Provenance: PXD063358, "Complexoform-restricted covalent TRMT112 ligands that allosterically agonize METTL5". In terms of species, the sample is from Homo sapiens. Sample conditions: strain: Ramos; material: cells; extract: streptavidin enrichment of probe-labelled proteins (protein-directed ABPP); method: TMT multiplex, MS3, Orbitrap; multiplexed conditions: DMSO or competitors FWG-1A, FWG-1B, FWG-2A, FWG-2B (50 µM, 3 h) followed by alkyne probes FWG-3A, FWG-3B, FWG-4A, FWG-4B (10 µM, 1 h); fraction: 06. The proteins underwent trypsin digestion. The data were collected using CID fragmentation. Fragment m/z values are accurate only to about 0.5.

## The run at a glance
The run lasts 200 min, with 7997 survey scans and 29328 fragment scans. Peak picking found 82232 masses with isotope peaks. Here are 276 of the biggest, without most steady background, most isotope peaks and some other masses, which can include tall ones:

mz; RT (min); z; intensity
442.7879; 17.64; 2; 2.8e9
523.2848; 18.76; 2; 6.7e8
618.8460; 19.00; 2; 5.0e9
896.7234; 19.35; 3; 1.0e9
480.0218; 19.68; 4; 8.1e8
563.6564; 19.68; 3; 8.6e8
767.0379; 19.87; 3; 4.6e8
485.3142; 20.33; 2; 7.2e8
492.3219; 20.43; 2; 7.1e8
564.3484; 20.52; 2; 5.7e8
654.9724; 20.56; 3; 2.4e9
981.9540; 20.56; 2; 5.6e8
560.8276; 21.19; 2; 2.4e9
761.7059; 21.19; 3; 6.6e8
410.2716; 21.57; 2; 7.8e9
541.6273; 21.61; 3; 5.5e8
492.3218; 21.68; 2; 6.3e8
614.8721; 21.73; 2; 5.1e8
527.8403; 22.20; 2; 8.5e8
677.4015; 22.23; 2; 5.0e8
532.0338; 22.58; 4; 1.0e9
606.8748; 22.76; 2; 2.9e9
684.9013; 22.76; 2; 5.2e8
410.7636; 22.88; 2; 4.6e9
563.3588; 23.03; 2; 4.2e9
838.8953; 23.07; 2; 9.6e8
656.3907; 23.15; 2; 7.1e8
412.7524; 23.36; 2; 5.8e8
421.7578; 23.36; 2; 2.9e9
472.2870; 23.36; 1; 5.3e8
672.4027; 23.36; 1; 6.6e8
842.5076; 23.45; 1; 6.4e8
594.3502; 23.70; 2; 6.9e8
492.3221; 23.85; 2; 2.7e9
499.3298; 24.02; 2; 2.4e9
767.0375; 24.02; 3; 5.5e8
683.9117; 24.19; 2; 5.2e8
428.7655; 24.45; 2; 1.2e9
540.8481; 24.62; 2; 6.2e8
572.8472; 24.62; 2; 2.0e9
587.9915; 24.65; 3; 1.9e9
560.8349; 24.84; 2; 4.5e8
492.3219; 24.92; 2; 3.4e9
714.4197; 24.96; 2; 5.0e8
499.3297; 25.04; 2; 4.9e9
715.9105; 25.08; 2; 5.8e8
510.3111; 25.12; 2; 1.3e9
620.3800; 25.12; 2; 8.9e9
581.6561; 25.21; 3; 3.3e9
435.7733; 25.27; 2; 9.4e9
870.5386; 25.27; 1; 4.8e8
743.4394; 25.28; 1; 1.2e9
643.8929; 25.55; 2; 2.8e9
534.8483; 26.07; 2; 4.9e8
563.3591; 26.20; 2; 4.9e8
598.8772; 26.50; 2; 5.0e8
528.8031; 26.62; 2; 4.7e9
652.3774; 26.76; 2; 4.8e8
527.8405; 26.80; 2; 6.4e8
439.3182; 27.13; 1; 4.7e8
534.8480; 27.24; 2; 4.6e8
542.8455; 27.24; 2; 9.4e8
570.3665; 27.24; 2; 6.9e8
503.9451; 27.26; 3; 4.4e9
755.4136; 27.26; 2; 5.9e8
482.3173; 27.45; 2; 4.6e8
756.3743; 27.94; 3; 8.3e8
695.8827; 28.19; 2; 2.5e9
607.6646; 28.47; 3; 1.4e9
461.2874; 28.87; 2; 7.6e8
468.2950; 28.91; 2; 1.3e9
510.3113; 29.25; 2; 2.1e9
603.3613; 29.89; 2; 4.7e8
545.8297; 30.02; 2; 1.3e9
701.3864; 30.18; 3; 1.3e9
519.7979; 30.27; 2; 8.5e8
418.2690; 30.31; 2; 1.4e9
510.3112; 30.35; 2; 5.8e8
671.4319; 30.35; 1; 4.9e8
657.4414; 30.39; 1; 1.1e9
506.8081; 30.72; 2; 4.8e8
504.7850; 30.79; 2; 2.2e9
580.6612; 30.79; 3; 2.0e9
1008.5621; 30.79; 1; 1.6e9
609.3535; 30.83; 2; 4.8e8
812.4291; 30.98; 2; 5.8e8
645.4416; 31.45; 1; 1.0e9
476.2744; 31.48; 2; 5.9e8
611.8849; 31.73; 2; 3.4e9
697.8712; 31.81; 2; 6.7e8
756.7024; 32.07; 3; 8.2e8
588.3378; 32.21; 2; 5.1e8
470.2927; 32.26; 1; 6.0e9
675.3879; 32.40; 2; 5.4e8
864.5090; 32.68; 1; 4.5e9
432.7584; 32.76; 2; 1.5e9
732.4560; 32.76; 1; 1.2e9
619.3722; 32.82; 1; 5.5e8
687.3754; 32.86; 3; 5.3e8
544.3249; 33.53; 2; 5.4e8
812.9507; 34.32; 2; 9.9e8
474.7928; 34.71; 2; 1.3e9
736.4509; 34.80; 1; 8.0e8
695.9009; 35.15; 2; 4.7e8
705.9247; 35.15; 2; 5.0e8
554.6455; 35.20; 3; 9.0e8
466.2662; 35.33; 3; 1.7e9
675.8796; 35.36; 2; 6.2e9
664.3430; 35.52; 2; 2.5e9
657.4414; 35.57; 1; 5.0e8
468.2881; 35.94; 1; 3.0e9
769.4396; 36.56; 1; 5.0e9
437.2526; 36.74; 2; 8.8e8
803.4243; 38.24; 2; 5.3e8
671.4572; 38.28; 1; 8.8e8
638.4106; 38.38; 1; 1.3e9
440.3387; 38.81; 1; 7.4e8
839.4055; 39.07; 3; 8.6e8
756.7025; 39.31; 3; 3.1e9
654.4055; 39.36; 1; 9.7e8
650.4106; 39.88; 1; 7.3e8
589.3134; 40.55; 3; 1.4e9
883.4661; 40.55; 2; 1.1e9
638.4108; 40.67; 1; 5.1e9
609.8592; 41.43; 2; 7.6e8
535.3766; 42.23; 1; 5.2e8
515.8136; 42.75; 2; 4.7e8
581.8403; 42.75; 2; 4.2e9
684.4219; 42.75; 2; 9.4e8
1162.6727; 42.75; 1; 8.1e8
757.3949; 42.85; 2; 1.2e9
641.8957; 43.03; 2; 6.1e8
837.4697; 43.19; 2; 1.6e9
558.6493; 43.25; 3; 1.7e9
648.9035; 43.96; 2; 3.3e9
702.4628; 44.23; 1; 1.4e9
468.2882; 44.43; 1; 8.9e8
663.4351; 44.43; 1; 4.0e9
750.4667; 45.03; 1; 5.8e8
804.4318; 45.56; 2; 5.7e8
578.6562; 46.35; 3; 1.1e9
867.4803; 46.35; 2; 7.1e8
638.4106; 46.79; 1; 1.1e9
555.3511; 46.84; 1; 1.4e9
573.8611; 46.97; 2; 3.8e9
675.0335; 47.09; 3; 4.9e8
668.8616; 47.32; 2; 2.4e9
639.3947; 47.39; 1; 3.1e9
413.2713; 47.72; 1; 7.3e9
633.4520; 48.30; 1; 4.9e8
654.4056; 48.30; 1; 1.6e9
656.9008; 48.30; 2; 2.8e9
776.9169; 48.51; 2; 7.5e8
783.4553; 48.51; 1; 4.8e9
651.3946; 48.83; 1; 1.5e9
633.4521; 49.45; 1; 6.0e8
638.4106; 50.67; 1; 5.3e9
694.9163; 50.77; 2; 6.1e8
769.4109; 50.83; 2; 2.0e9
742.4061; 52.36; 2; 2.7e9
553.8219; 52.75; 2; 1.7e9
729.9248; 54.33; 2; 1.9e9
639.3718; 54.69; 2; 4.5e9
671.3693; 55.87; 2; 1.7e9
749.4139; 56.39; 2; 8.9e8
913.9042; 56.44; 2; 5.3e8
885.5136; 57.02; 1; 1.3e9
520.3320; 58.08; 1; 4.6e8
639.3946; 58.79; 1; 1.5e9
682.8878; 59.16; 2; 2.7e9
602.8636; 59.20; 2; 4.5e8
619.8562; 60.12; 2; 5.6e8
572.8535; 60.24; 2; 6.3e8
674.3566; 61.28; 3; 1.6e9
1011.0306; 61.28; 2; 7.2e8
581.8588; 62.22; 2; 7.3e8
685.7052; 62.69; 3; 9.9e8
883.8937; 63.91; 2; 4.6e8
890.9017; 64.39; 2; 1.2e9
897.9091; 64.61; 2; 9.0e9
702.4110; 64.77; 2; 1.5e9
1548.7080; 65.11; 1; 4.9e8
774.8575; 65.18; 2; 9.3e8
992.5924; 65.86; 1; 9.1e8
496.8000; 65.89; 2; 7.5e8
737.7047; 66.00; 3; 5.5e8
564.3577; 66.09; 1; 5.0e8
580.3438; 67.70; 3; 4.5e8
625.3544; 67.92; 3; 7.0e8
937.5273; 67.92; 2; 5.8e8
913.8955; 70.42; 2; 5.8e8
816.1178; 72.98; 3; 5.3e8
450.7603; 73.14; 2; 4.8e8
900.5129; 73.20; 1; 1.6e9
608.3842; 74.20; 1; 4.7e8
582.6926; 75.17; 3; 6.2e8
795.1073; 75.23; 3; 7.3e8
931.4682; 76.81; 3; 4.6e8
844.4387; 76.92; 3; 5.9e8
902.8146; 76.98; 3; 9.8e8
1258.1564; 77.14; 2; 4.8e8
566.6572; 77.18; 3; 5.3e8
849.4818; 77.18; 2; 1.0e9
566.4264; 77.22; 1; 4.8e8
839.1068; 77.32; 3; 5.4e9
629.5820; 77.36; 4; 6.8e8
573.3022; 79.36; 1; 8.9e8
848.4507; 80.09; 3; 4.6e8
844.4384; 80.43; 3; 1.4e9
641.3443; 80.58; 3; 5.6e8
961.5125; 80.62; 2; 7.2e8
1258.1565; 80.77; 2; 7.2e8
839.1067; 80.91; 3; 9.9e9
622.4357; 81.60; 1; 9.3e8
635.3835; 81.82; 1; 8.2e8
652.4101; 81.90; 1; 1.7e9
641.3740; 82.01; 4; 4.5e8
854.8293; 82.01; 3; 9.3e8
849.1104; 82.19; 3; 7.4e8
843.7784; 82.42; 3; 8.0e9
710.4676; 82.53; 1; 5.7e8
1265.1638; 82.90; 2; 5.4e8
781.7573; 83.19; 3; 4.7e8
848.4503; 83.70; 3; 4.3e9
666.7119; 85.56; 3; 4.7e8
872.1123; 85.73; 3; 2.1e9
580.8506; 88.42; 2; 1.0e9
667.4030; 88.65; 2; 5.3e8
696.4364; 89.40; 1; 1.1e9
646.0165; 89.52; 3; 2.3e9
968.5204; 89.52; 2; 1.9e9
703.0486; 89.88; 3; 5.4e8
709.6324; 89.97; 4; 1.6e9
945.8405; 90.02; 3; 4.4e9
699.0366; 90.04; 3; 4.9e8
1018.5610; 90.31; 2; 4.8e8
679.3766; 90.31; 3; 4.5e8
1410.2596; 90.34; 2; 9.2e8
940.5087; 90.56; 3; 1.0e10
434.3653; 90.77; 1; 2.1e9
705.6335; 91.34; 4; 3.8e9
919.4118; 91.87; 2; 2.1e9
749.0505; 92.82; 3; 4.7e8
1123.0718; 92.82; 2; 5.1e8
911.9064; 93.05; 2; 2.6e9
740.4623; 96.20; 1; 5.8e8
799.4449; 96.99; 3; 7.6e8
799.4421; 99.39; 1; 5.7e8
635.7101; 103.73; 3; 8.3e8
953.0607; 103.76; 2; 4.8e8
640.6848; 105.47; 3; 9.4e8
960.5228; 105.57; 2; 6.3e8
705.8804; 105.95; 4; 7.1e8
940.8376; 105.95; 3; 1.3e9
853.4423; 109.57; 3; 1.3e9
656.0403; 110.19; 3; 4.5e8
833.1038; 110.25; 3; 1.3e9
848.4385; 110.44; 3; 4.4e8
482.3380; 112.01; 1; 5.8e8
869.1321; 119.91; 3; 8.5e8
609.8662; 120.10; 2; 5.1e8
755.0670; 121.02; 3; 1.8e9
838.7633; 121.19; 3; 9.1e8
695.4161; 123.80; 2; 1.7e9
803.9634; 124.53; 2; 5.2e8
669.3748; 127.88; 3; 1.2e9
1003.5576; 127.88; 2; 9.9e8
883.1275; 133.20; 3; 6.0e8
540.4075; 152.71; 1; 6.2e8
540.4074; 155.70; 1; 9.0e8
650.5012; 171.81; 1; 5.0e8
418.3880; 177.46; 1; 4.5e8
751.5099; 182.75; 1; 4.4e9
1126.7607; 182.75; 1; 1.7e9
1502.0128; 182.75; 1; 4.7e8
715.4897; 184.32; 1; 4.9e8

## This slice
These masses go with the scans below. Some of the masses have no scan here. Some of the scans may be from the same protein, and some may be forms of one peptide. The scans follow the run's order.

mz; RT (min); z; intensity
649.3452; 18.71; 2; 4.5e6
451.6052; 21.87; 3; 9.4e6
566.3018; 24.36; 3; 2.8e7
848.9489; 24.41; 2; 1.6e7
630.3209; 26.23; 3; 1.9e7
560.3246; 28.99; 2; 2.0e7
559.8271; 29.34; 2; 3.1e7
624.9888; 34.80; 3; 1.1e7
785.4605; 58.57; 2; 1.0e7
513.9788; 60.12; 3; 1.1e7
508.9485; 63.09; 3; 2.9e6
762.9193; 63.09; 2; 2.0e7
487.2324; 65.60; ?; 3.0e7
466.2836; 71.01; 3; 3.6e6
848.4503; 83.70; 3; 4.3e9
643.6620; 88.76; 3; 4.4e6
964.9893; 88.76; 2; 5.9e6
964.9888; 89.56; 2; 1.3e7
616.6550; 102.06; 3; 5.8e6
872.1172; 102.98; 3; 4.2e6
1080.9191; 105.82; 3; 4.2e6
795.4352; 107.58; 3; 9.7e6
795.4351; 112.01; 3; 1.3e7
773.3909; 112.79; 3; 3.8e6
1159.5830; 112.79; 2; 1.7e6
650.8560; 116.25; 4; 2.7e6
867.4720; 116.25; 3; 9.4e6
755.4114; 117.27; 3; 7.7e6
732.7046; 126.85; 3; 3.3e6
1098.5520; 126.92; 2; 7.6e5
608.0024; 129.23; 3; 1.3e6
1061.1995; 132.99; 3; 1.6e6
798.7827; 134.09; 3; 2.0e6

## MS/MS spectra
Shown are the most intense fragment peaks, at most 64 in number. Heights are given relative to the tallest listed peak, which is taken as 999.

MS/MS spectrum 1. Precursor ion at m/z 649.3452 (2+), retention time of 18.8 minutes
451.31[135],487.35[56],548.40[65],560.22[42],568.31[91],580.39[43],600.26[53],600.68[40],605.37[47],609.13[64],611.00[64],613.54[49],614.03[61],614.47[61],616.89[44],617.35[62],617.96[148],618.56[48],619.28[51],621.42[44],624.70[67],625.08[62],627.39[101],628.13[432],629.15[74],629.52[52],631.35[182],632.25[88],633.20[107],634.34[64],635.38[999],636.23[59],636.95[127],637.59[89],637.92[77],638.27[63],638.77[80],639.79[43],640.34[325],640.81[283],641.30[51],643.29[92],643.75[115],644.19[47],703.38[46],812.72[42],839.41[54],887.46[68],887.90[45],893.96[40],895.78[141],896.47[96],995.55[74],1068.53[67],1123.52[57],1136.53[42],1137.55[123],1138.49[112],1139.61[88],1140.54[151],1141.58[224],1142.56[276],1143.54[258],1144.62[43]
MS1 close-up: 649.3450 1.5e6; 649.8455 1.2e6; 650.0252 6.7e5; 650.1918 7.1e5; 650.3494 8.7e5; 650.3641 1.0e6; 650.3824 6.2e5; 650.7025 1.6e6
Peak annotations:
560.22: y(5)
839.41: b(5)
896.47: b(6) +G
995.55: b(7) +V
1123.52: b(8) +Q
621.42: b(3)-H2O
640.34: parent-H2O++
What it could be: {"[+304.2071]-C[+57.0215]SSVTGVQR": 0.90}

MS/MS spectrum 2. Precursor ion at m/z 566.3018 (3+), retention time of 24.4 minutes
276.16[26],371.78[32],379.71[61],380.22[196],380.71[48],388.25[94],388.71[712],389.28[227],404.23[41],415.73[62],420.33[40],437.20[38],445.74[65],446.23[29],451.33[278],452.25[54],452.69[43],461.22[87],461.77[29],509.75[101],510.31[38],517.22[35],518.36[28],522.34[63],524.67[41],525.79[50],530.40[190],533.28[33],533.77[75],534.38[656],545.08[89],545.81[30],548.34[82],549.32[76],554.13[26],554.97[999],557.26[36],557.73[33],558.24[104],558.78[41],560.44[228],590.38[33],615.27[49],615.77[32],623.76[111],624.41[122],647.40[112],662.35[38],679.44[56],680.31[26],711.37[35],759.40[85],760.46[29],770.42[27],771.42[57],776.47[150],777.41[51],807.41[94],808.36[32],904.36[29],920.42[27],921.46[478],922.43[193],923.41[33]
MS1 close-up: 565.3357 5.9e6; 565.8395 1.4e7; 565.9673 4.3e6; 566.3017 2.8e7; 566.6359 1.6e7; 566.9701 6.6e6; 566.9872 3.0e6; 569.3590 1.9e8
Peak annotations:
451.33: y(1) +K[+304.2071]
679.44: y(3) +NN
776.47: y(4) +P
388.71: y(4)++
445.74: y(5)++ +N
525.79: y(6)++ +C[+57.0215]
420.33: b(1) +[+304.2071]-D
533.28: b(2) +L
647.40: b(3) +N
807.41: b(4) +C[+57.0215]
404.23: b(4)++
921.46: b(5) +N
461.22: b(5)++
509.75: b(6)++ +P
623.76: b(8)++ +NN
548.34: y(2)-NH3
662.35: y(3)-NH3
759.40: y(4)-NH3
558.24: b(7)-H2O++ or b(7)-NH3++
560.44: parent-H2O+++
680.31: y(3) iso1
760.46: y(4)-NH3 iso1
777.41: y(4) iso1
808.36: b(4) iso1
922.43: b(5) iso1
What it could be: {"[+304.2071]-DLNC[+57.0215]NPNNK[+304.2071]": 0.99}

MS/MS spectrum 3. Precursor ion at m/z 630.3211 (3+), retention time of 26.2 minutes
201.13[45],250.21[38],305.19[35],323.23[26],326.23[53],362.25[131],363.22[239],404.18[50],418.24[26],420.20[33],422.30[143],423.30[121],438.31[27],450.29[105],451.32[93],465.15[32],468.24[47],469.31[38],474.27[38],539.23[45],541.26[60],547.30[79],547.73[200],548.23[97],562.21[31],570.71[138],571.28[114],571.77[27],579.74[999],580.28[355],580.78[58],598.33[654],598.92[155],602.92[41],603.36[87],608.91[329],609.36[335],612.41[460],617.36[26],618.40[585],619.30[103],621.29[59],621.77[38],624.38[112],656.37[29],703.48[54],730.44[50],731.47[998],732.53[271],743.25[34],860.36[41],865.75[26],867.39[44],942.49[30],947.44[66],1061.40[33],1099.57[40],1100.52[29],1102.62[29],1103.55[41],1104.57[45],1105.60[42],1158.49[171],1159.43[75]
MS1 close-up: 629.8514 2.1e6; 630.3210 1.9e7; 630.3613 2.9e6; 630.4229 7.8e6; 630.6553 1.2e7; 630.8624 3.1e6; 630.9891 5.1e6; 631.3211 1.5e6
Peak annotations:
404.18: y(3) +TQR
541.26: y(4) +H
656.37: y(5) +D
860.36: y(7) +GM[+15.9949]
947.44: y(8) +S
474.27: y(8)++
1061.40: y(9) +N
1158.49: y(10) +P
579.74: y(10)++
418.24: b(1) +[+304.2071]-L
547.30: b(2) +E
618.40: b(3) +A
731.47: b(4) +I
942.49: b(6) +PN
617.36: b(9)++ +SGM[+15.9949]
570.71: y(10)-H2O++
703.48: a(4)
624.38: parent-H2O+++
619.30: b(3) iso1
732.53: b(4) iso1
1159.43: y(10) iso1
What it could be: {"[+304.2071]-LEAIPNSGM[+15.9949]DHTQR": 0.99}

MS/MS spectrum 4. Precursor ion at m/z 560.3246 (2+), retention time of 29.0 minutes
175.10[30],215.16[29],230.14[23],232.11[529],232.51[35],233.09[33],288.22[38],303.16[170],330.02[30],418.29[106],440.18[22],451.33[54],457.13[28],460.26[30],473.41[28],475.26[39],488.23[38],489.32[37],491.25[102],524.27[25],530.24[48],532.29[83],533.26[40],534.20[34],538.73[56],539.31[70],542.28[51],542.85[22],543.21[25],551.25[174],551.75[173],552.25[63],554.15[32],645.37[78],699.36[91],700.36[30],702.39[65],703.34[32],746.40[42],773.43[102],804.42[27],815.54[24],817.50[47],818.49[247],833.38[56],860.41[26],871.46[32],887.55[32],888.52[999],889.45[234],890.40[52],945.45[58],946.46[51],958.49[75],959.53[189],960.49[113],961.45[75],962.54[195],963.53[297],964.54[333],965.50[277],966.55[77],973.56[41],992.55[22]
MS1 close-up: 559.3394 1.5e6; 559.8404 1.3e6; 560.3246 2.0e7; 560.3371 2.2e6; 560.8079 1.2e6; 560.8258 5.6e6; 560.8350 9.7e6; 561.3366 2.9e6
Peak annotations:
175.10: y(1) +R
232.11: y(2) +G
475.26: y(4) +QD
702.39: y(6) +NL
418.29: b(1) +[+304.2071]-L
532.29: b(2) +N
645.37: b(3) +L
773.43: b(4) +Q
888.52: b(5) +D
945.45: b(6) +G
215.16: y(2)-NH3
457.13: y(4)-H2O
871.46: b(5)-NH3
551.25: parent-H2O++
703.34: y(6) iso1
889.45: b(5) iso1
What it could be: {"[+304.2071]-LNLQDGR": 0.95}

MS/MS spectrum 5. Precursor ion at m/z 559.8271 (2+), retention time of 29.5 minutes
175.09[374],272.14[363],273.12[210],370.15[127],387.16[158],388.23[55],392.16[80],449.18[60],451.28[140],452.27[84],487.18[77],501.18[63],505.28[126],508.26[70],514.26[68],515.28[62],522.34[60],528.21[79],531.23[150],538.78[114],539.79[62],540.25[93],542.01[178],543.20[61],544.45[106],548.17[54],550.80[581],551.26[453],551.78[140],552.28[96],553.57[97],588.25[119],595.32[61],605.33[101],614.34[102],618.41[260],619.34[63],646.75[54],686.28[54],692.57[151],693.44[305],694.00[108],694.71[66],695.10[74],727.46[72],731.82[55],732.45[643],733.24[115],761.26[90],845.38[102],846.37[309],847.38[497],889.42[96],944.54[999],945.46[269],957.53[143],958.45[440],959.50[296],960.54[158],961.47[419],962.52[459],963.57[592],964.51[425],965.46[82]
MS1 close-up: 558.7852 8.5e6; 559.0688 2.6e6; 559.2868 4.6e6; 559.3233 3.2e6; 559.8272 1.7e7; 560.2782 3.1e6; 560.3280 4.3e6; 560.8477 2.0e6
Peak annotations:
175.09: y(1) +R
387.16: y(3) +PD
501.18: y(4) +N
614.34: y(5) +I
727.46: y(6) +L
392.16: b(1) +[+304.2071]-S
505.28: b(2) +L
618.41: b(3) +I
732.45: b(4) +N
944.54: b(6) +PD
272.14: y(2)-H2O
370.15: y(3)-NH3
487.18: b(2)-H2O
550.80: parent-H2O++
388.23: y(3) iso1
619.34: b(3) iso1
945.46: b(6) iso1
What it could be: {"[+304.2071]-SLINPDR": 0.60, "something unlisted": 0.40}

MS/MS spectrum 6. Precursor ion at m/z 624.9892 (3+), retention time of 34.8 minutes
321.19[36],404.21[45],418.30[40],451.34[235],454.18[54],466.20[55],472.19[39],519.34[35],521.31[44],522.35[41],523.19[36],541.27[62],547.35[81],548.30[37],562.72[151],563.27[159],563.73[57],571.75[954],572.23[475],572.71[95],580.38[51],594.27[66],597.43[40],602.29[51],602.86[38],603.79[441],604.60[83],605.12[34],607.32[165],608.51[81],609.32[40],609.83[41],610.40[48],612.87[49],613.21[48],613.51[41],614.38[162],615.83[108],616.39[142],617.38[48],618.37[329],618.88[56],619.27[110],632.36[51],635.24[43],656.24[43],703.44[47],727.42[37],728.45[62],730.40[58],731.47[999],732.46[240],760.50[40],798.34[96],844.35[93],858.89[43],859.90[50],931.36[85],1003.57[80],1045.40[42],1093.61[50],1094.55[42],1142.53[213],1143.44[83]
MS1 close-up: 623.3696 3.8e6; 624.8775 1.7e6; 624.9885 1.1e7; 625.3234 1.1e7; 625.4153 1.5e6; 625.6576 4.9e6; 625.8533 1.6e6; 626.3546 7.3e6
Relative to scan 3, the neutral mass is about 16.00 Da lighter. The peaks in common include scan 3's b(1), b(2), b(3), b(4), y(3), y(4) and y(5). Shifted by that mass, divided by the ion's charge: scan 3's y(7) to 844.35, y(8) to 931.36, y(8)++ to 466.20, y(9) to 1045.40, y(10) to 1142.53.
Peak annotations:
404.21: y(3) +TQR
541.27: y(4) +H
656.24: y(5) +D
844.35: y(7) +GM
931.36: y(8) +S
466.20: y(8)++
1045.40: y(9) +N
1142.53: y(10) +P
571.75: y(10)++
728.45: y(13)++ +EAI
418.30: b(1) +[+304.2071]-L
547.35: b(2) +E
618.37: b(3) +A
731.47: b(4) +I
562.72: y(10)-H2O++
519.34: a(2)
703.44: a(4)
548.30: b(2) iso1
732.46: b(4) iso1
1143.44: y(10) iso1
What it could be: {"[+304.2071]-LEAIPNSGMDHTQR": 0.99}

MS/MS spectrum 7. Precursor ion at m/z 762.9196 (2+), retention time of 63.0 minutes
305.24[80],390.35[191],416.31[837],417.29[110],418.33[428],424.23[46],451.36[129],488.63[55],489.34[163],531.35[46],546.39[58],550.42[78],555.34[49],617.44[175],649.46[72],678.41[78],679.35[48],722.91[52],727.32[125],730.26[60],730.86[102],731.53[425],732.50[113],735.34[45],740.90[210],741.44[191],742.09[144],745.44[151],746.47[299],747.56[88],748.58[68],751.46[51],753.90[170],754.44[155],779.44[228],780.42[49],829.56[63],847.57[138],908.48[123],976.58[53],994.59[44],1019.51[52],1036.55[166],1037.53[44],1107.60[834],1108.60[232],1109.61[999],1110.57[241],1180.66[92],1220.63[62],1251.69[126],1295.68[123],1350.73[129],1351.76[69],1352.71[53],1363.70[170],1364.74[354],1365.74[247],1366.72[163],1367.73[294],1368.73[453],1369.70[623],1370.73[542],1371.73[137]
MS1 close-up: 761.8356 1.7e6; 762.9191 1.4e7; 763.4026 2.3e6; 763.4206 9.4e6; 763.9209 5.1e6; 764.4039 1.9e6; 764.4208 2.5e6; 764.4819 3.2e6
Peak annotations:
416.31: y(4)
531.35: y(5) +D
678.41: y(6) +F
779.44: y(7) +T
908.48: y(8) +E
1036.55: y(9) +Q
1107.60: y(10) +A
418.33: b(1) +[+304.2071]-I
489.34: b(2) +A
617.44: b(3) +Q
746.47: b(4) +E
847.57: b(5) +T
994.59: b(6) +F
1109.61: b(7) +D
1180.66: b(8) +A
1251.69: b(9) +A
1350.73: b(10) +V
1019.51: y(9)-NH3
829.56: b(5)-H2O
976.58: b(6)-H2O
390.35: a(1)
753.90: parent-H2O++
417.29: y(4) iso1
747.56: b(4) iso1
780.42: y(7) iso1
1037.53: y(9) iso1
1108.60: y(10) iso1
1110.57: b(7) iso1
1351.76: b(10) iso1
What it could be: {"[+304.2071]-IAQETFDAAVR": 0.99}

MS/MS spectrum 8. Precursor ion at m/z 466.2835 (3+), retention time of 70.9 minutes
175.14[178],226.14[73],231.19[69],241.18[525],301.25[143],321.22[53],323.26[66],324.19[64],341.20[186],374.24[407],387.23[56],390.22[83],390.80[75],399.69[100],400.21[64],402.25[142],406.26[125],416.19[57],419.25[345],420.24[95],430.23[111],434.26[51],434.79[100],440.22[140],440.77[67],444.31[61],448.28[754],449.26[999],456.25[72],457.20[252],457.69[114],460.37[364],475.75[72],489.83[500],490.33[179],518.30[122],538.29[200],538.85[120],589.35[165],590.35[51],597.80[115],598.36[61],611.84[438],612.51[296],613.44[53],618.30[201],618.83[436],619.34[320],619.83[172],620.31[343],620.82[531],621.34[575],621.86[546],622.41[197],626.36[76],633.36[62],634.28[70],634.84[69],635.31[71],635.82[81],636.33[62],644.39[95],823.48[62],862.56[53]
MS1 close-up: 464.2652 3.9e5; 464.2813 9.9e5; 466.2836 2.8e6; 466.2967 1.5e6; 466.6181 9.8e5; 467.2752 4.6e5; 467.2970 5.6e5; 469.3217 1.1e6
Peak annotations:
175.14: y(1) +R
419.25: y(3) +PF
518.30: y(4) +V
589.35: y(5) +A
823.48: y(7) +SF
231.19: b(1)++ +[+304.2071]-R
440.22: b(5)++
489.83: b(6)++ +V
538.29: b(7)++ +P
611.84: b(8)++ +F
402.25: y(3)-NH3
644.39: b(3)-NH3
862.56: b(5)-NH3
633.36: a(3)
460.37: parent-H2O+++
420.24: y(3) iso1
590.35: y(5) iso1
What it could be: {"[+304.2071]-RLSFAVPFR": 0.99}

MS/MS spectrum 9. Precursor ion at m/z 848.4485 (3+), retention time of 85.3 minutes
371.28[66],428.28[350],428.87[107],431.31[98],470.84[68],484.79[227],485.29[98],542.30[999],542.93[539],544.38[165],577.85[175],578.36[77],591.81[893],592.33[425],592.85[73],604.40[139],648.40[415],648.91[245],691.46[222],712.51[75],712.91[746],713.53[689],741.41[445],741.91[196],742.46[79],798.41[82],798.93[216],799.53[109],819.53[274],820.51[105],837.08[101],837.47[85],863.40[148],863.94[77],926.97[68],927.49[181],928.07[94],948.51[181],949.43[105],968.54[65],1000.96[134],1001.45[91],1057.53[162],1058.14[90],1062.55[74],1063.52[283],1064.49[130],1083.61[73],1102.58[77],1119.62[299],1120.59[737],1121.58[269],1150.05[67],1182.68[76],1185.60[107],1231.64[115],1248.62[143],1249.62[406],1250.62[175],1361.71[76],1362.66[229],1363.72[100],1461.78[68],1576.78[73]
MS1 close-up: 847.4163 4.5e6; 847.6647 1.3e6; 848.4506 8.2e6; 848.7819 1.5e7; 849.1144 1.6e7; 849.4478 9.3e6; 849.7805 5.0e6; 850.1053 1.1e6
Peak annotations: none made
What it could be: not identified

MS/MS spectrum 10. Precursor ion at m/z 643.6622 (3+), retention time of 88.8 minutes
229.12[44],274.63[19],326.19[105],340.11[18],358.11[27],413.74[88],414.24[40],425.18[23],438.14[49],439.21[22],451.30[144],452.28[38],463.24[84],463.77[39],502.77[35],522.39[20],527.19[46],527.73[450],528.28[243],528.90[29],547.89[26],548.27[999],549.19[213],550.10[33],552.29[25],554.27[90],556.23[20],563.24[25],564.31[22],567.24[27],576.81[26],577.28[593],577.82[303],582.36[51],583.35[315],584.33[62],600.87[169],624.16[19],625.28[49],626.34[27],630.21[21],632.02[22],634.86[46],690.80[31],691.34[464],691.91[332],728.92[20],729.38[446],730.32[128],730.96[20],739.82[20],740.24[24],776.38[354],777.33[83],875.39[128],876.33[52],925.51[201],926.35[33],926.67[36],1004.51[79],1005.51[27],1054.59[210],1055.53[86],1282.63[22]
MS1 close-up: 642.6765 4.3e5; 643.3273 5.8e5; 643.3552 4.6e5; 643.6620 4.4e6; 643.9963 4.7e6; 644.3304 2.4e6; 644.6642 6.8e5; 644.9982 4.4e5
Peak annotations:
451.30: y(3) +M[+15.9949]ER
548.27: y(4) +P
776.38: y(6) +EV
875.39: y(7) +V
438.14: y(7)++
1004.51: y(8) +E
502.77: y(8)++
552.29: y(9)++ +V
600.87: y(10)++ +P
582.36: b(2) +[+304.2071]-YN
729.38: b(3) +F
413.74: b(4)++ +P
925.51: b(5) +V
463.24: b(5)++
1054.59: b(6) +E
527.73: b(6)++
577.28: b(7)++ +V
1282.63: b(8) +E
691.34: b(9)++ +V
630.21: y(5)-NH3
730.96: b(10)-H2O++
554.27: a(2)
452.28: y(3) iso1
549.19: y(4) iso1
730.32: b(3) iso1
777.33: y(6) iso1
876.33: y(7) iso1
926.35: b(5) iso1
1005.51: y(8) iso1
1055.53: b(6) iso1
What it could be: {"[+304.2071]-YNFPVEVEVPM[+15.9949]ER": 0.99}

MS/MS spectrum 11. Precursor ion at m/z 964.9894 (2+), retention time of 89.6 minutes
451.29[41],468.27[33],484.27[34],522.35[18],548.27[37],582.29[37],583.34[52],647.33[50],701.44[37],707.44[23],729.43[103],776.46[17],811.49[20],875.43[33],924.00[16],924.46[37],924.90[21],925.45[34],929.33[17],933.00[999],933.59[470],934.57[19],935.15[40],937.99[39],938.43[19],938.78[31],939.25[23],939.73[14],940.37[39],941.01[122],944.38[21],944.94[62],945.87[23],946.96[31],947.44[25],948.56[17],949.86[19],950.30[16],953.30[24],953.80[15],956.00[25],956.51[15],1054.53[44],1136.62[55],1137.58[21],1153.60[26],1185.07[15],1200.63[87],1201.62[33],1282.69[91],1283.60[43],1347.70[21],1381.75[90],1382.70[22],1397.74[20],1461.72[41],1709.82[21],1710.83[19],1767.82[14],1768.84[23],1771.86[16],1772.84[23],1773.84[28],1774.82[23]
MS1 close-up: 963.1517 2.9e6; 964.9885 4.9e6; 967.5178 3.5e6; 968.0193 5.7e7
Same neutral mass as scan 10, at another charge. The peaks in common include scan 10's b(2), b(3), b(6), b(8), y(3), y(4) and y(7).
Peak annotations:
451.29: y(3) +M[+15.9949]ER
548.27: y(4) +P
647.33: y(5) +V
875.43: y(7) +VE
1200.63: y(10) +PVE
1347.70: y(11) +F
468.27: b(1) +[+304.2071]-Y
582.29: b(2) +N
729.43: b(3) +F
1054.53: b(6) +PVE
1153.60: b(7) +V
1282.69: b(8) +E
1381.75: b(9) +V
1136.62: b(7)-NH3
701.44: a(3)
956.00: parent-H2O++
1137.58: b(7)-NH3 iso1
1201.62: y(10) iso1
1283.60: b(8) iso1
1382.70: b(9) iso1
What it could be: {"[+304.2071]-YNFPVEVEVPM[+15.9949]ER": 0.99}

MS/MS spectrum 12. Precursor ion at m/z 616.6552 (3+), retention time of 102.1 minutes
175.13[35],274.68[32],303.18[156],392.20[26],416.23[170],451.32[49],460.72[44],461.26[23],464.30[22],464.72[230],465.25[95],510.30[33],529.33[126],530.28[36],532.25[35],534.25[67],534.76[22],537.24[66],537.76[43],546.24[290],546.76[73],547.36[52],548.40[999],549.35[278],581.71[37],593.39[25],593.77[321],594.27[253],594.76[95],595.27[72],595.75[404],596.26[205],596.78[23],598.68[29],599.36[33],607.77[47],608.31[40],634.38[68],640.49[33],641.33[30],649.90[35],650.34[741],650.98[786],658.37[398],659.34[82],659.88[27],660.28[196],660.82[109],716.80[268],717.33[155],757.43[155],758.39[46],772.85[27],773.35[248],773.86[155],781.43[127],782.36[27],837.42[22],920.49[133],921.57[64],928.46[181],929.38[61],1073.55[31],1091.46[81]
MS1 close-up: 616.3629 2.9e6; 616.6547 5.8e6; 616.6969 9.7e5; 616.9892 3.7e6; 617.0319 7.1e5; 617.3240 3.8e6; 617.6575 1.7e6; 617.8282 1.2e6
Peak annotations:
175.13: y(1) +R
303.18: y(2) +Q
416.23: y(3) +I
529.33: y(4) +L
658.37: y(5) +E
757.43: y(6) +V
920.49: y(7) +Y
460.72: y(7)++
534.25: y(8)++ +M[+15.9949]
607.77: y(9)++ +F
634.38: b(3) +[+304.2071]-DVD
781.43: b(4) +F
928.46: b(5) +M[+15.9949]
464.72: b(5)++
1091.46: b(6) +Y
546.24: b(6)++
595.75: b(7)++ +V
660.28: b(8)++ +E
716.80: b(9)++ +L
773.35: b(10)++ +I
837.42: b(11)++ +Q
1073.55: b(6)-H2O
537.24: b(6)-H2O++
392.20: a(1)
530.28: y(4) iso1
659.34: y(5) iso1
758.39: y(6) iso1
782.36: b(4) iso1
921.57: y(7) iso1
929.38: b(5) iso1
What it could be: {"[+304.2071]-DVDFM[+15.9949]YVELIQR": 0.99}

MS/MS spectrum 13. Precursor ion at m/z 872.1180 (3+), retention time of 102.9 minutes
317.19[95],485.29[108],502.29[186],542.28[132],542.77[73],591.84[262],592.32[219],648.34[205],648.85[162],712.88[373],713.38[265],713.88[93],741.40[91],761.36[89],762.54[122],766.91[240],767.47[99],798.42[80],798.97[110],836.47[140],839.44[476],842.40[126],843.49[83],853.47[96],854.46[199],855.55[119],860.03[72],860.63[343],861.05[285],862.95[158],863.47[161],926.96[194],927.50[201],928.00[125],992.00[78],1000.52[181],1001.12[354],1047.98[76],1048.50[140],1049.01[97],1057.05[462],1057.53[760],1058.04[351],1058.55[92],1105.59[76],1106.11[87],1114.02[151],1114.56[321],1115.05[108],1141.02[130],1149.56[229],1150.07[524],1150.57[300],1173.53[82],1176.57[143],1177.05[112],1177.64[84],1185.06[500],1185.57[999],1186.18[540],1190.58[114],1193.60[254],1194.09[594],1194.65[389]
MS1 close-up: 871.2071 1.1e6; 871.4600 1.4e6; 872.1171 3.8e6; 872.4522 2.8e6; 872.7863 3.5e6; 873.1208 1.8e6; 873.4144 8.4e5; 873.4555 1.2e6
Peak annotations: none made
What it could be: unidentified

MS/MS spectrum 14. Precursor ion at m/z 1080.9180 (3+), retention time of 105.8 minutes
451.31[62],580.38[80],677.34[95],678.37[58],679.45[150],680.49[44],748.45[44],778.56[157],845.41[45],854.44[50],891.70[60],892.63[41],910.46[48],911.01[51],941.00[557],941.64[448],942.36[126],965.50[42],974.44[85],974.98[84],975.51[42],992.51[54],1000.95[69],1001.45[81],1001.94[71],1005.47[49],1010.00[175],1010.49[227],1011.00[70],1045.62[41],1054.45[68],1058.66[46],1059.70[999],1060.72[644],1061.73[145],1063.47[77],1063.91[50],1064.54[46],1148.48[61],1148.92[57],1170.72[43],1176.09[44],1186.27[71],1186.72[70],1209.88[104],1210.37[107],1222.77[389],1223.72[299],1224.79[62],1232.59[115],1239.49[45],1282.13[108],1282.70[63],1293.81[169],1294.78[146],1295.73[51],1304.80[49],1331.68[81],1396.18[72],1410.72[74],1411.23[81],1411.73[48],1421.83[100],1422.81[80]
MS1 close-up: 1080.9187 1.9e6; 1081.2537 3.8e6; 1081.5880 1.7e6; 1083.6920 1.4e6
Peak annotations:
451.31: y(1) +K[+304.2071]
580.38: y(2) +E
679.45: y(3) +V
778.56: y(4) +V
891.70: y(5) +L
1059.70: y(7) +PA
1222.77: y(8) +Y
1293.81: y(9) +A
1421.83: y(10) +Q
1005.47: b(6)
1304.80: b(9) +SVI
910.46: b(14)++
974.44: b(15)++ +Q
1010.49: b(16)++ +A
1232.59: b(20)++
1282.13: b(21)++ +V
965.50: b(15)-H2O++
680.49: y(3) iso1
892.63: y(5) iso1
1060.72: y(7) iso1
1223.72: y(8) iso1
1294.78: y(9) iso1
1422.81: y(10) iso1
What it could be: {"K[+304.2071]EEENASVIDSAELQAYPALVVEK[+304.2071]": 0.85, "[+304.2071]-KEEENASVIDSAELQAYPALVVEK[+304.2071]": 0.05}

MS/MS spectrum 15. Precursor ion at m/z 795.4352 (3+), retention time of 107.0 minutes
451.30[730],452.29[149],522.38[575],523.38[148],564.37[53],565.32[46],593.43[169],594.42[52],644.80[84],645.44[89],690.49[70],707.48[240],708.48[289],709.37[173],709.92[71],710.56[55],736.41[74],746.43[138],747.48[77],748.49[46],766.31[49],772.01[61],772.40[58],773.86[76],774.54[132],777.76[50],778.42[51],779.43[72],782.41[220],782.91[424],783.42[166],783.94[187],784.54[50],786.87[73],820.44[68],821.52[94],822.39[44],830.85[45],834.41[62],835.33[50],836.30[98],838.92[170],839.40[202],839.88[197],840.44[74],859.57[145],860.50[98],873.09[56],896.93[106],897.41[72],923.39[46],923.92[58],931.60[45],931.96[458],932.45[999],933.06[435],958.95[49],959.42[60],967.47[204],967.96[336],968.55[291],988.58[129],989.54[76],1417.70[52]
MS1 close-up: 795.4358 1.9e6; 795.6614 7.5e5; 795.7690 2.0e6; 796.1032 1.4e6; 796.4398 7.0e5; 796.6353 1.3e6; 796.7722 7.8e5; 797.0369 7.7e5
Peak annotations:
451.30: y(1) +K[+304.2071]
708.48: y(3) +AW
1417.70: y(10)
782.91: y(11)++ +F
839.88: y(12)++ +L
931.96: y(14)++ +LA
707.48: b(4)
838.92: b(13)++
967.96: b(15)++ +AW
988.58: y(6)-NH3
452.29: y(1) iso1
989.54: y(6)-NH3 iso1
What it could be: {"[+304.2071]-AM[+15.9949]LALFSNPNPAEAWK[+304.2071]": 0.80, "[+304.2071]-AM[+15.9949]LALFSNPNPAEWAK[+304.2071]": 0.10}

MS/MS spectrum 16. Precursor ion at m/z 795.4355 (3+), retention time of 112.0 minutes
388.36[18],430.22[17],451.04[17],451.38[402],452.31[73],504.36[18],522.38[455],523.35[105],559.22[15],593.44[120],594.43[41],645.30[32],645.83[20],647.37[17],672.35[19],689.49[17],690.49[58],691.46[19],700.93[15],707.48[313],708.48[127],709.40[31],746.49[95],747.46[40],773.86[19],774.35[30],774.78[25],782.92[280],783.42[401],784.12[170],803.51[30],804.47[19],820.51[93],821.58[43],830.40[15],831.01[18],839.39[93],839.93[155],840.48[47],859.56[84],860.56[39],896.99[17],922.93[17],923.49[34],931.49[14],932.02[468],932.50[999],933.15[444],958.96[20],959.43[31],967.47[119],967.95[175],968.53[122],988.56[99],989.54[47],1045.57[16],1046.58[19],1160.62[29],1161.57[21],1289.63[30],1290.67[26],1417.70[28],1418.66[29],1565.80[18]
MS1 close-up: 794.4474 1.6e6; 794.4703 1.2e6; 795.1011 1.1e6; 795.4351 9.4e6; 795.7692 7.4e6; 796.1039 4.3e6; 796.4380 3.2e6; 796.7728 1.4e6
Peak annotations:
451.38: y(1) +K[+304.2071]
708.48: y(3) +AW
1417.70: y(10)
782.92: y(11)++ +F
839.93: y(12)++ +L
707.48: b(4)
820.51: b(5) +L
967.95: b(15)++
988.56: y(6)-NH3
803.51: b(5)-NH3
452.31: y(1) iso1
804.47: b(5)-NH3 iso1
821.58: b(5) iso1
989.54: y(6)-NH3 iso1
1418.66: y(10) iso1
What it could be: {"[+304.2071]-AM[+15.9949]LALFSNPNPAEAWK[+304.2071]": 0.60, "[+304.2071]-AM[+15.9949]LALFSNPNPAEWAK[+304.2071]": 0.30}

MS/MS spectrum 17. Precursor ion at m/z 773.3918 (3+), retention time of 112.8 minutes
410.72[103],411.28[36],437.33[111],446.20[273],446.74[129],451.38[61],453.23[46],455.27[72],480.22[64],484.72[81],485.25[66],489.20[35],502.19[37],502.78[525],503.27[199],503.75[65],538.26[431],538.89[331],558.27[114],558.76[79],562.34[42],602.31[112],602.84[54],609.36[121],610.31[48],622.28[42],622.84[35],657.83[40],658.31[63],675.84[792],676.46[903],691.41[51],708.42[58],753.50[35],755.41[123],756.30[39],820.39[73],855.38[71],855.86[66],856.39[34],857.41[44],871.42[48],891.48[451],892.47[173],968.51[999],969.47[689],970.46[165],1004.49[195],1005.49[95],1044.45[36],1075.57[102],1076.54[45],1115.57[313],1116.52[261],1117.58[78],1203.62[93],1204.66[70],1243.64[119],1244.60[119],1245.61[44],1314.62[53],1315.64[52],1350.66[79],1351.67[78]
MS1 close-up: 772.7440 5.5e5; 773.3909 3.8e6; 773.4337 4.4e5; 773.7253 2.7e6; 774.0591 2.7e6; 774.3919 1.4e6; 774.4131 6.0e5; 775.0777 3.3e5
Peak annotations:
480.22: y(4)
609.36: y(5) +E
708.42: y(6) +V
871.42: y(7) +Y
968.51: y(8) +P
484.72: y(8)++
1115.57: y(9) +F
558.27: y(9)++
1243.64: y(10) +Q
622.28: y(10)++
1314.62: y(11) +A
657.83: y(11)++
562.34: b(2) +[+304.2071]-EQ
820.39: b(4) +EE
410.72: b(4)++
891.48: b(5) +A
446.20: b(5)++
1004.49: b(6) +I
502.78: b(6)++
1075.57: b(7) +A
538.26: b(7)++
1203.62: b(8) +Q
602.31: b(8)++
1350.66: b(9) +F
675.84: b(9)++
855.38: b(12)++ +PYV
610.31: y(5) iso1
892.47: b(5) iso1
969.47: y(8) iso1
1005.49: b(6) iso1
1076.54: b(7) iso1
1116.52: y(9) iso1
1204.66: b(8) iso1
1315.64: y(11) iso1
1351.67: b(9) iso1
What it could be: {"[+304.2071]-EQEEAIAQFPYVEFTGR": 0.99}

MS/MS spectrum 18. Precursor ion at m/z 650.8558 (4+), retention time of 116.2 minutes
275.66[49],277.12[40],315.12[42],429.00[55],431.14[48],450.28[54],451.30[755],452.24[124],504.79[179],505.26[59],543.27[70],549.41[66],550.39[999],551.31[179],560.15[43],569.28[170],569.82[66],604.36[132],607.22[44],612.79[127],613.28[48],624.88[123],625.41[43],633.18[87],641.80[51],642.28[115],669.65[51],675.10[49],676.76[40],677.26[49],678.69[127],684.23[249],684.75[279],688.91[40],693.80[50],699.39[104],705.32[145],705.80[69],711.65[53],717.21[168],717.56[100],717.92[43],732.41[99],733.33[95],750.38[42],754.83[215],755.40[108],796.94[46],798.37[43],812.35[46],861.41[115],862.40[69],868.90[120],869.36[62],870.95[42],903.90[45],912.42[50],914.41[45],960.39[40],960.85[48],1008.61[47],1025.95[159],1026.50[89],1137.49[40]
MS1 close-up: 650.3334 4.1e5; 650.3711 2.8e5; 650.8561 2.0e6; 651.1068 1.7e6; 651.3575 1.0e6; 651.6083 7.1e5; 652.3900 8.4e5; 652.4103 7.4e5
Peak annotations:
451.30: y(1) +K[+304.2071]
550.39: y(2) +V
275.66: y(2)++
624.88: y(9)++
688.91: y(10)++ +Q
732.41: y(11)++ +S
796.94: y(12)++ +E
505.26: b(2) +[+304.2071]-EA
604.36: b(3) +V
861.41: b(5) +EQ
1008.61: b(6) +F
504.79: b(6)++
1137.49: b(7) +E
569.28: b(7)++
612.79: b(8)++ +S
705.32: b(10)++ +QG
754.83: b(11)++ +V
812.35: b(12)++ +D
868.90: b(13)++ +L
912.42: b(14)++ +S
1025.95: b(16)++ +NI
452.24: y(1) iso1
551.31: y(2) iso1
862.40: b(5) iso1
What it could be: {"[+304.2071]-EAVEQFESQGVDLSNIVK[+304.2071]": 0.99}

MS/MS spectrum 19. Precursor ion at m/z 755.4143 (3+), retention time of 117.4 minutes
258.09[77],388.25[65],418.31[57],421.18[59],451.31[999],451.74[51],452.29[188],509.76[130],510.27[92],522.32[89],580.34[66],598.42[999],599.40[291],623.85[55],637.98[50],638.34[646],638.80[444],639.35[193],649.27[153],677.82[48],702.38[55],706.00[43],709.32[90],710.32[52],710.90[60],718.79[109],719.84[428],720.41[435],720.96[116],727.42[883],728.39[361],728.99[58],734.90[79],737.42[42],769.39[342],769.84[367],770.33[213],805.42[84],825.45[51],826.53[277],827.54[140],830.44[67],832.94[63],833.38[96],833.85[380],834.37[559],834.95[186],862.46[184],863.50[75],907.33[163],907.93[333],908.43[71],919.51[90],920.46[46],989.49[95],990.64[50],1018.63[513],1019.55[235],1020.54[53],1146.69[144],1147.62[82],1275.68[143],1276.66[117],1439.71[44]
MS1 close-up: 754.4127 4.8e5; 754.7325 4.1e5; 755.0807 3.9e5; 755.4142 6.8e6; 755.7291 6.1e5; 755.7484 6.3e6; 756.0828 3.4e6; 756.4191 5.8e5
Peak annotations:
451.31: y(1) +K[+304.2071]
598.42: y(2) +F
727.42: y(3) +E
826.53: y(4) +V
989.49: y(5) +Y
623.85: y(7)++ +QE
418.31: b(1) +[+304.2071]-L
862.46: b(5)
919.51: b(6) +G
1018.63: b(7) +V
509.76: b(7)++
1146.69: b(8) +Q
1275.68: b(9) +E
638.34: b(9)++
719.84: b(10)++ +Y
769.84: b(11)++ +V
834.37: b(12)++ +E
907.93: b(13)++ +F
580.34: y(2)-H2O
710.90: b(10)-H2O++
599.40: y(2) iso1
728.39: y(3) iso1
827.54: y(4) iso1
863.50: b(5) iso1
920.46: b(6) iso1
990.64: y(5) iso1
1019.55: b(7) iso1
1147.62: b(8) iso1
1276.66: b(9) iso1
What it could be: {"[+304.2071]-LSEDLGVQEYVEFK[+304.2071]": 0.99}

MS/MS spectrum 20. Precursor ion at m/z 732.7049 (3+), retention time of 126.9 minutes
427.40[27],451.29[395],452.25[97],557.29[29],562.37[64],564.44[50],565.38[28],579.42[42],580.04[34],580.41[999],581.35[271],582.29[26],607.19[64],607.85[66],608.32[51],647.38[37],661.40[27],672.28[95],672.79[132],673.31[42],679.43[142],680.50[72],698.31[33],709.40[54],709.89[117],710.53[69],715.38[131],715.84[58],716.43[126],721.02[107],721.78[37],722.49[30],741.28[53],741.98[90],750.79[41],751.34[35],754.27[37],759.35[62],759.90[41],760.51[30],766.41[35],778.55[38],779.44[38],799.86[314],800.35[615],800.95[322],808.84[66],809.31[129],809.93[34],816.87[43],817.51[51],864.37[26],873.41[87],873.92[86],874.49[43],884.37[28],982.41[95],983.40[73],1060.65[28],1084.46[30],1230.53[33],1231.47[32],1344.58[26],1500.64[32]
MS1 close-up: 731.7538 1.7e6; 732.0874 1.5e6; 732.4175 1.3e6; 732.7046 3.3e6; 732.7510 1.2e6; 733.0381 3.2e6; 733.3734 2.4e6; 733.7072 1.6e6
Peak annotations:
451.29: y(1) +K[+304.2071]
580.41: y(2) +E
679.43: y(3) +V
766.41: y(4) +S
427.40: y(5)++ +S
607.85: y(8)++ +TFL
607.19: b(5)
754.27: b(6) +F
982.41: b(8) +EV
1230.53: b(10) +TF
672.79: b(11)++ +L
715.84: b(12)++ +S
759.35: b(13)++ +S
809.31: b(14)++ +V
873.41: b(15)++ +E
562.37: y(2)-H2O
661.40: y(3)-H2O
800.35: b(14)-H2O++
452.25: y(1) iso1
581.35: y(2) iso1
680.50: y(3) iso1
983.40: b(8) iso1
1231.47: b(10) iso1
What it could be: {"FSDQEFEVTFLSSVEK[+304.2071]": 0.99}

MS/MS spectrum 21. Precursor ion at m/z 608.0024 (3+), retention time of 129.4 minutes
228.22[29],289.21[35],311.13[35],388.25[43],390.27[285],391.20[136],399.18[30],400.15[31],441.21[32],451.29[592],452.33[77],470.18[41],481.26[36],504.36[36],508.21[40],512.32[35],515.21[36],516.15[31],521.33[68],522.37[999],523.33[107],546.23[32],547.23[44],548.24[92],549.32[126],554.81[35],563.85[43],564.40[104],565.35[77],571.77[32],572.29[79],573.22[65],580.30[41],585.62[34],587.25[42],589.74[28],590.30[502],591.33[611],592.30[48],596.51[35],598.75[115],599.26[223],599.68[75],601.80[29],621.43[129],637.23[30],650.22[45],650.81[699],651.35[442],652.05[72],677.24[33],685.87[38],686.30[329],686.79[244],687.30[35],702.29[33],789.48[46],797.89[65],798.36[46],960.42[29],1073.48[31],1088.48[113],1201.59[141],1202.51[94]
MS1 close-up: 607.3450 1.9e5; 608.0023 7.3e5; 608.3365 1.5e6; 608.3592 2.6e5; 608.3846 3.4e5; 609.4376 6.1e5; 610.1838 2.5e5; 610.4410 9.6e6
Peak annotations:
451.29: y(1) +K[+304.2071]
522.37: y(2) +A
621.43: y(3) +V
512.32: y(6)++ +C[+57.0215]EL
797.89: y(11)++
228.22: b(2) +NI
470.18: b(4) +LE
599.26: b(5) +E
1088.48: b(9)
1201.59: b(10) +L
650.81: b(11)++ +V
686.79: b(12)++ +A
504.36: y(2)-H2O
523.33: y(2) iso1
1202.51: b(10) iso1
What it could be: {"NILEESLC[+57.0215]ELVAK[+304.2071]": 0.99}

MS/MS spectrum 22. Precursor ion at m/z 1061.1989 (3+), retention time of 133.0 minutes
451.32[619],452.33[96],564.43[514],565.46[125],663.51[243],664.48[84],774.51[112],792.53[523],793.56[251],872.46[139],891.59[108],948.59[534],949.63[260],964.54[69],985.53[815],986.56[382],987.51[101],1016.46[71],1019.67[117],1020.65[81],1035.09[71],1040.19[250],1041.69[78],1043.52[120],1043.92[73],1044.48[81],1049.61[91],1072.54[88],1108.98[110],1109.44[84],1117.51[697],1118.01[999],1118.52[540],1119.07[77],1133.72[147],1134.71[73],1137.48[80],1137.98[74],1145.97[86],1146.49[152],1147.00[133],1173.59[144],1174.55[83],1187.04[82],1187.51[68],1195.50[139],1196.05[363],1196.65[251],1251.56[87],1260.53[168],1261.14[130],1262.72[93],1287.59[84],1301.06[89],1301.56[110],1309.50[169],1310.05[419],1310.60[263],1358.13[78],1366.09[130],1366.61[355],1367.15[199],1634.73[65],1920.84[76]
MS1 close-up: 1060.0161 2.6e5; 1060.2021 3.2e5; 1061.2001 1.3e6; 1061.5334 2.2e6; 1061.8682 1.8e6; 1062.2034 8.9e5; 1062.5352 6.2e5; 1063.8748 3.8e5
Peak annotations:
451.32: y(1) +K[+304.2071]
564.43: y(2) +L
663.51: y(3) +V
792.53: y(4) +E
891.59: y(5) +V
948.59: y(6) +G
1019.67: y(7) +A
1133.72: y(8) +N
1262.72: y(9) +E
872.46: b(5)
985.53: b(6) +I
1072.54: b(7) +S
1173.59: b(8) +T
1287.59: b(9) +N
1117.51: b(17)++
1145.97: b(18)++ +G
1195.50: b(19)++ +V
1260.53: b(20)++ +E
1310.05: b(21)++ +V
1366.61: b(22)++ +L
774.51: y(4)-H2O
1108.98: b(17)-H2O++ or b(17)-NH3++
1187.04: b(19)-H2O++ or b(19)-NH3++
1251.56: b(20)-H2O++ or b(20)-NH3++
452.33: y(1) iso1
565.46: y(2) iso1
664.48: y(3) iso1
793.56: y(4) iso1
949.63: y(6) iso1
986.56: b(6) iso1
1020.65: y(7) iso1
1134.71: y(8) iso1
1174.55: b(8) iso1
What it could be: {"[+304.2071]-SFDSMISTNC[+57.0215]TEELENAGVEVLK[+304.2071]": 0.99}

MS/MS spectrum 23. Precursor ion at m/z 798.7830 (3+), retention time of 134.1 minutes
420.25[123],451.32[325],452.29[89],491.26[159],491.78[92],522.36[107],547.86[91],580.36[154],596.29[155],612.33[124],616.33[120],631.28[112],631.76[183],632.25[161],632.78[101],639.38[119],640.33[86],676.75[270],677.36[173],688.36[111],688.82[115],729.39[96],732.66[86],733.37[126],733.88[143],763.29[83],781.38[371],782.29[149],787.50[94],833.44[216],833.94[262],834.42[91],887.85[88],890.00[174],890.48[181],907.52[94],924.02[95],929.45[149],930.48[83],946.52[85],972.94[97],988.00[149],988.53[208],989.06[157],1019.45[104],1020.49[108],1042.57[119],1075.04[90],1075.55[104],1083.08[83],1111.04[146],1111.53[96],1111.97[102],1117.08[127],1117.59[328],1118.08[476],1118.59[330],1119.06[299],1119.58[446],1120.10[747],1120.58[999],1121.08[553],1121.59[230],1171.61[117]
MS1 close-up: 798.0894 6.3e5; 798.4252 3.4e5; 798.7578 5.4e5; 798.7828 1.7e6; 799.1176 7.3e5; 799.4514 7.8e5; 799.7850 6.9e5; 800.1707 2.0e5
Peak annotations:
616.33: y(5)
729.39: y(6) +L
929.45: y(8) +EA
1042.57: y(9) +L
1171.61: y(10) +E
988.00: y(14)++
420.25: b(1) +[+304.2071]-D
491.26: b(3)++ +EK[+304.2071]
547.86: b(4)++ +I
612.33: b(5)++ +E
733.37: b(7)++ +EL
833.44: b(9)++ +EA
890.00: b(10)++ +L
946.52: b(11)++ +L
1075.04: b(13)++ +QE
930.48: y(8) iso1
What it could be: {"[+304.2071]-DEK[+304.2071]IEELEALLQEAR": 0.99}

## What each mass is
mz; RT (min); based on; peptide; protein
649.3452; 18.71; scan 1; [+304.2071]-C[+57.0215]SSVTGVQR; TBC1D4
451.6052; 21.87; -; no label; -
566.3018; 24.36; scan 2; [+304.2071]-DLNC[+57.0215]NPNNK[+304.2071]; TBC1D4
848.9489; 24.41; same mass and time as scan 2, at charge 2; [+304.2071]-DLNC[+57.0215]NPNNK[+304.2071]; TBC1D4
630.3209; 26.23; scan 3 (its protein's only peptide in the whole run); [+304.2071]-LEAIPNSGM[+15.9949]DHTQR; SLC44A1 (rests on one peptide)
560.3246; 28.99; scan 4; [+304.2071]-LNLQDGR; TBC1D4
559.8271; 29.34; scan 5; [+304.2071]-SLINPDR (uncertain); ABCE1, if the peptide is right
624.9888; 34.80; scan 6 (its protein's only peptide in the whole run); [+304.2071]-LEAIPNSGMDHTQR; SLC44A1 (rests on one peptide)
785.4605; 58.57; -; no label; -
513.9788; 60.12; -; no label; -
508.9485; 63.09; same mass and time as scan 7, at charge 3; [+304.2071]-IAQETFDAAVR; ARMC6
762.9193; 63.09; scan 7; [+304.2071]-IAQETFDAAVR; ARMC6
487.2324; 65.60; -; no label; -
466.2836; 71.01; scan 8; [+304.2071]-RLSFAVPFR; PRKDC
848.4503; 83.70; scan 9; no label; -
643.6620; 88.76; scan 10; [+304.2071]-YNFPVEVEVPM[+15.9949]ER; PRKDC
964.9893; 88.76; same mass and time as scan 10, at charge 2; [+304.2071]-YNFPVEVEVPM[+15.9949]ER; PRKDC
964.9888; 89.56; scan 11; [+304.2071]-YNFPVEVEVPM[+15.9949]ER; PRKDC
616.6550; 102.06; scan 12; [+304.2071]-DVDFM[+15.9949]YVELIQR; PRKDC
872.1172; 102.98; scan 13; no label; -
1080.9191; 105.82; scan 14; K[+304.2071]EEENASVIDSAELQAYPALVVEK[+304.2071] (site uncertain); PRKDC
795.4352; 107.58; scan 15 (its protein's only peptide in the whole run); [+304.2071]-AM[+15.9949]LALFSNPNPAEAWK[+304.2071] (uncertain); ZFYVE26, if the peptide is right (rests on one peptide)
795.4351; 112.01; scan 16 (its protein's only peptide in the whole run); [+304.2071]-AM[+15.9949]LALFSNPNPAEAWK[+304.2071] (uncertain); ZFYVE26, if the peptide is right (rests on one peptide)
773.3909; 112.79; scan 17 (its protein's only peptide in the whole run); [+304.2071]-EQEEAIAQFPYVEFTGR; TMEM106C (rests on one peptide)
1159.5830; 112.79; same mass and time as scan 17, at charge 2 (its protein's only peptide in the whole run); [+304.2071]-EQEEAIAQFPYVEFTGR; TMEM106C (rests on one peptide)
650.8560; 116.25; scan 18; [+304.2071]-EAVEQFESQGVDLSNIVK[+304.2071]; ARMC6
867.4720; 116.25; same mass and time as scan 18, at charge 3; [+304.2071]-EAVEQFESQGVDLSNIVK[+304.2071]; ARMC6
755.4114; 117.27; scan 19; [+304.2071]-LSEDLGVQEYVEFK[+304.2071]; ALG11
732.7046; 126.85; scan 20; FSDQEFEVTFLSSVEK[+304.2071]; ALG11
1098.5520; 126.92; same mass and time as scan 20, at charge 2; FSDQEFEVTFLSSVEK[+304.2071]; ALG11
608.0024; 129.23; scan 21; NILEESLC[+57.0215]ELVAK[+304.2071]; PRKDC
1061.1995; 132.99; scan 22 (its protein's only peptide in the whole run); [+304.2071]-SFDSMISTNC[+57.0215]TEELENAGVEVLK[+304.2071]; GSR (rests on one peptide)
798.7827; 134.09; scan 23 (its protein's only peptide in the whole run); [+304.2071]-DEK[+304.2071]IEELEALLQEAR; KIF20A (rests on one peptide)

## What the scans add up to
- Scans 1, 2 and 4: 3 peptides of TBC1 domain family member 4 (TBC1D4, O60343). These scans cover residues 316-324, 654-660 and 1283-1291 of its 1298 residues.
- Scans 7 and 18: 2 peptides of Armadillo repeat-containing protein 6 (ARMC6, Q6NXE6). These scans cover residues 31-41 and 57-74 of its 501 residues.
- Scans 8, 10, 11, 12, 14 and 21: 5 peptides of DNA-dependent protein kinase catalytic subunit (PRKDC, P78527). These scans cover residues 380-391, 891-899, 1988-2000, 2335-2347 and 3426-3449 of its 4128 residues.
- Scans 19 and 20: 2 peptides of GDP-Man:Man(3)GlcNAc(2)-PP-Dol alpha-1,2-mannosyltransferase (ALG11, Q2TAA5). These scans cover residues 360-373 and 474-489 of its 492 residues.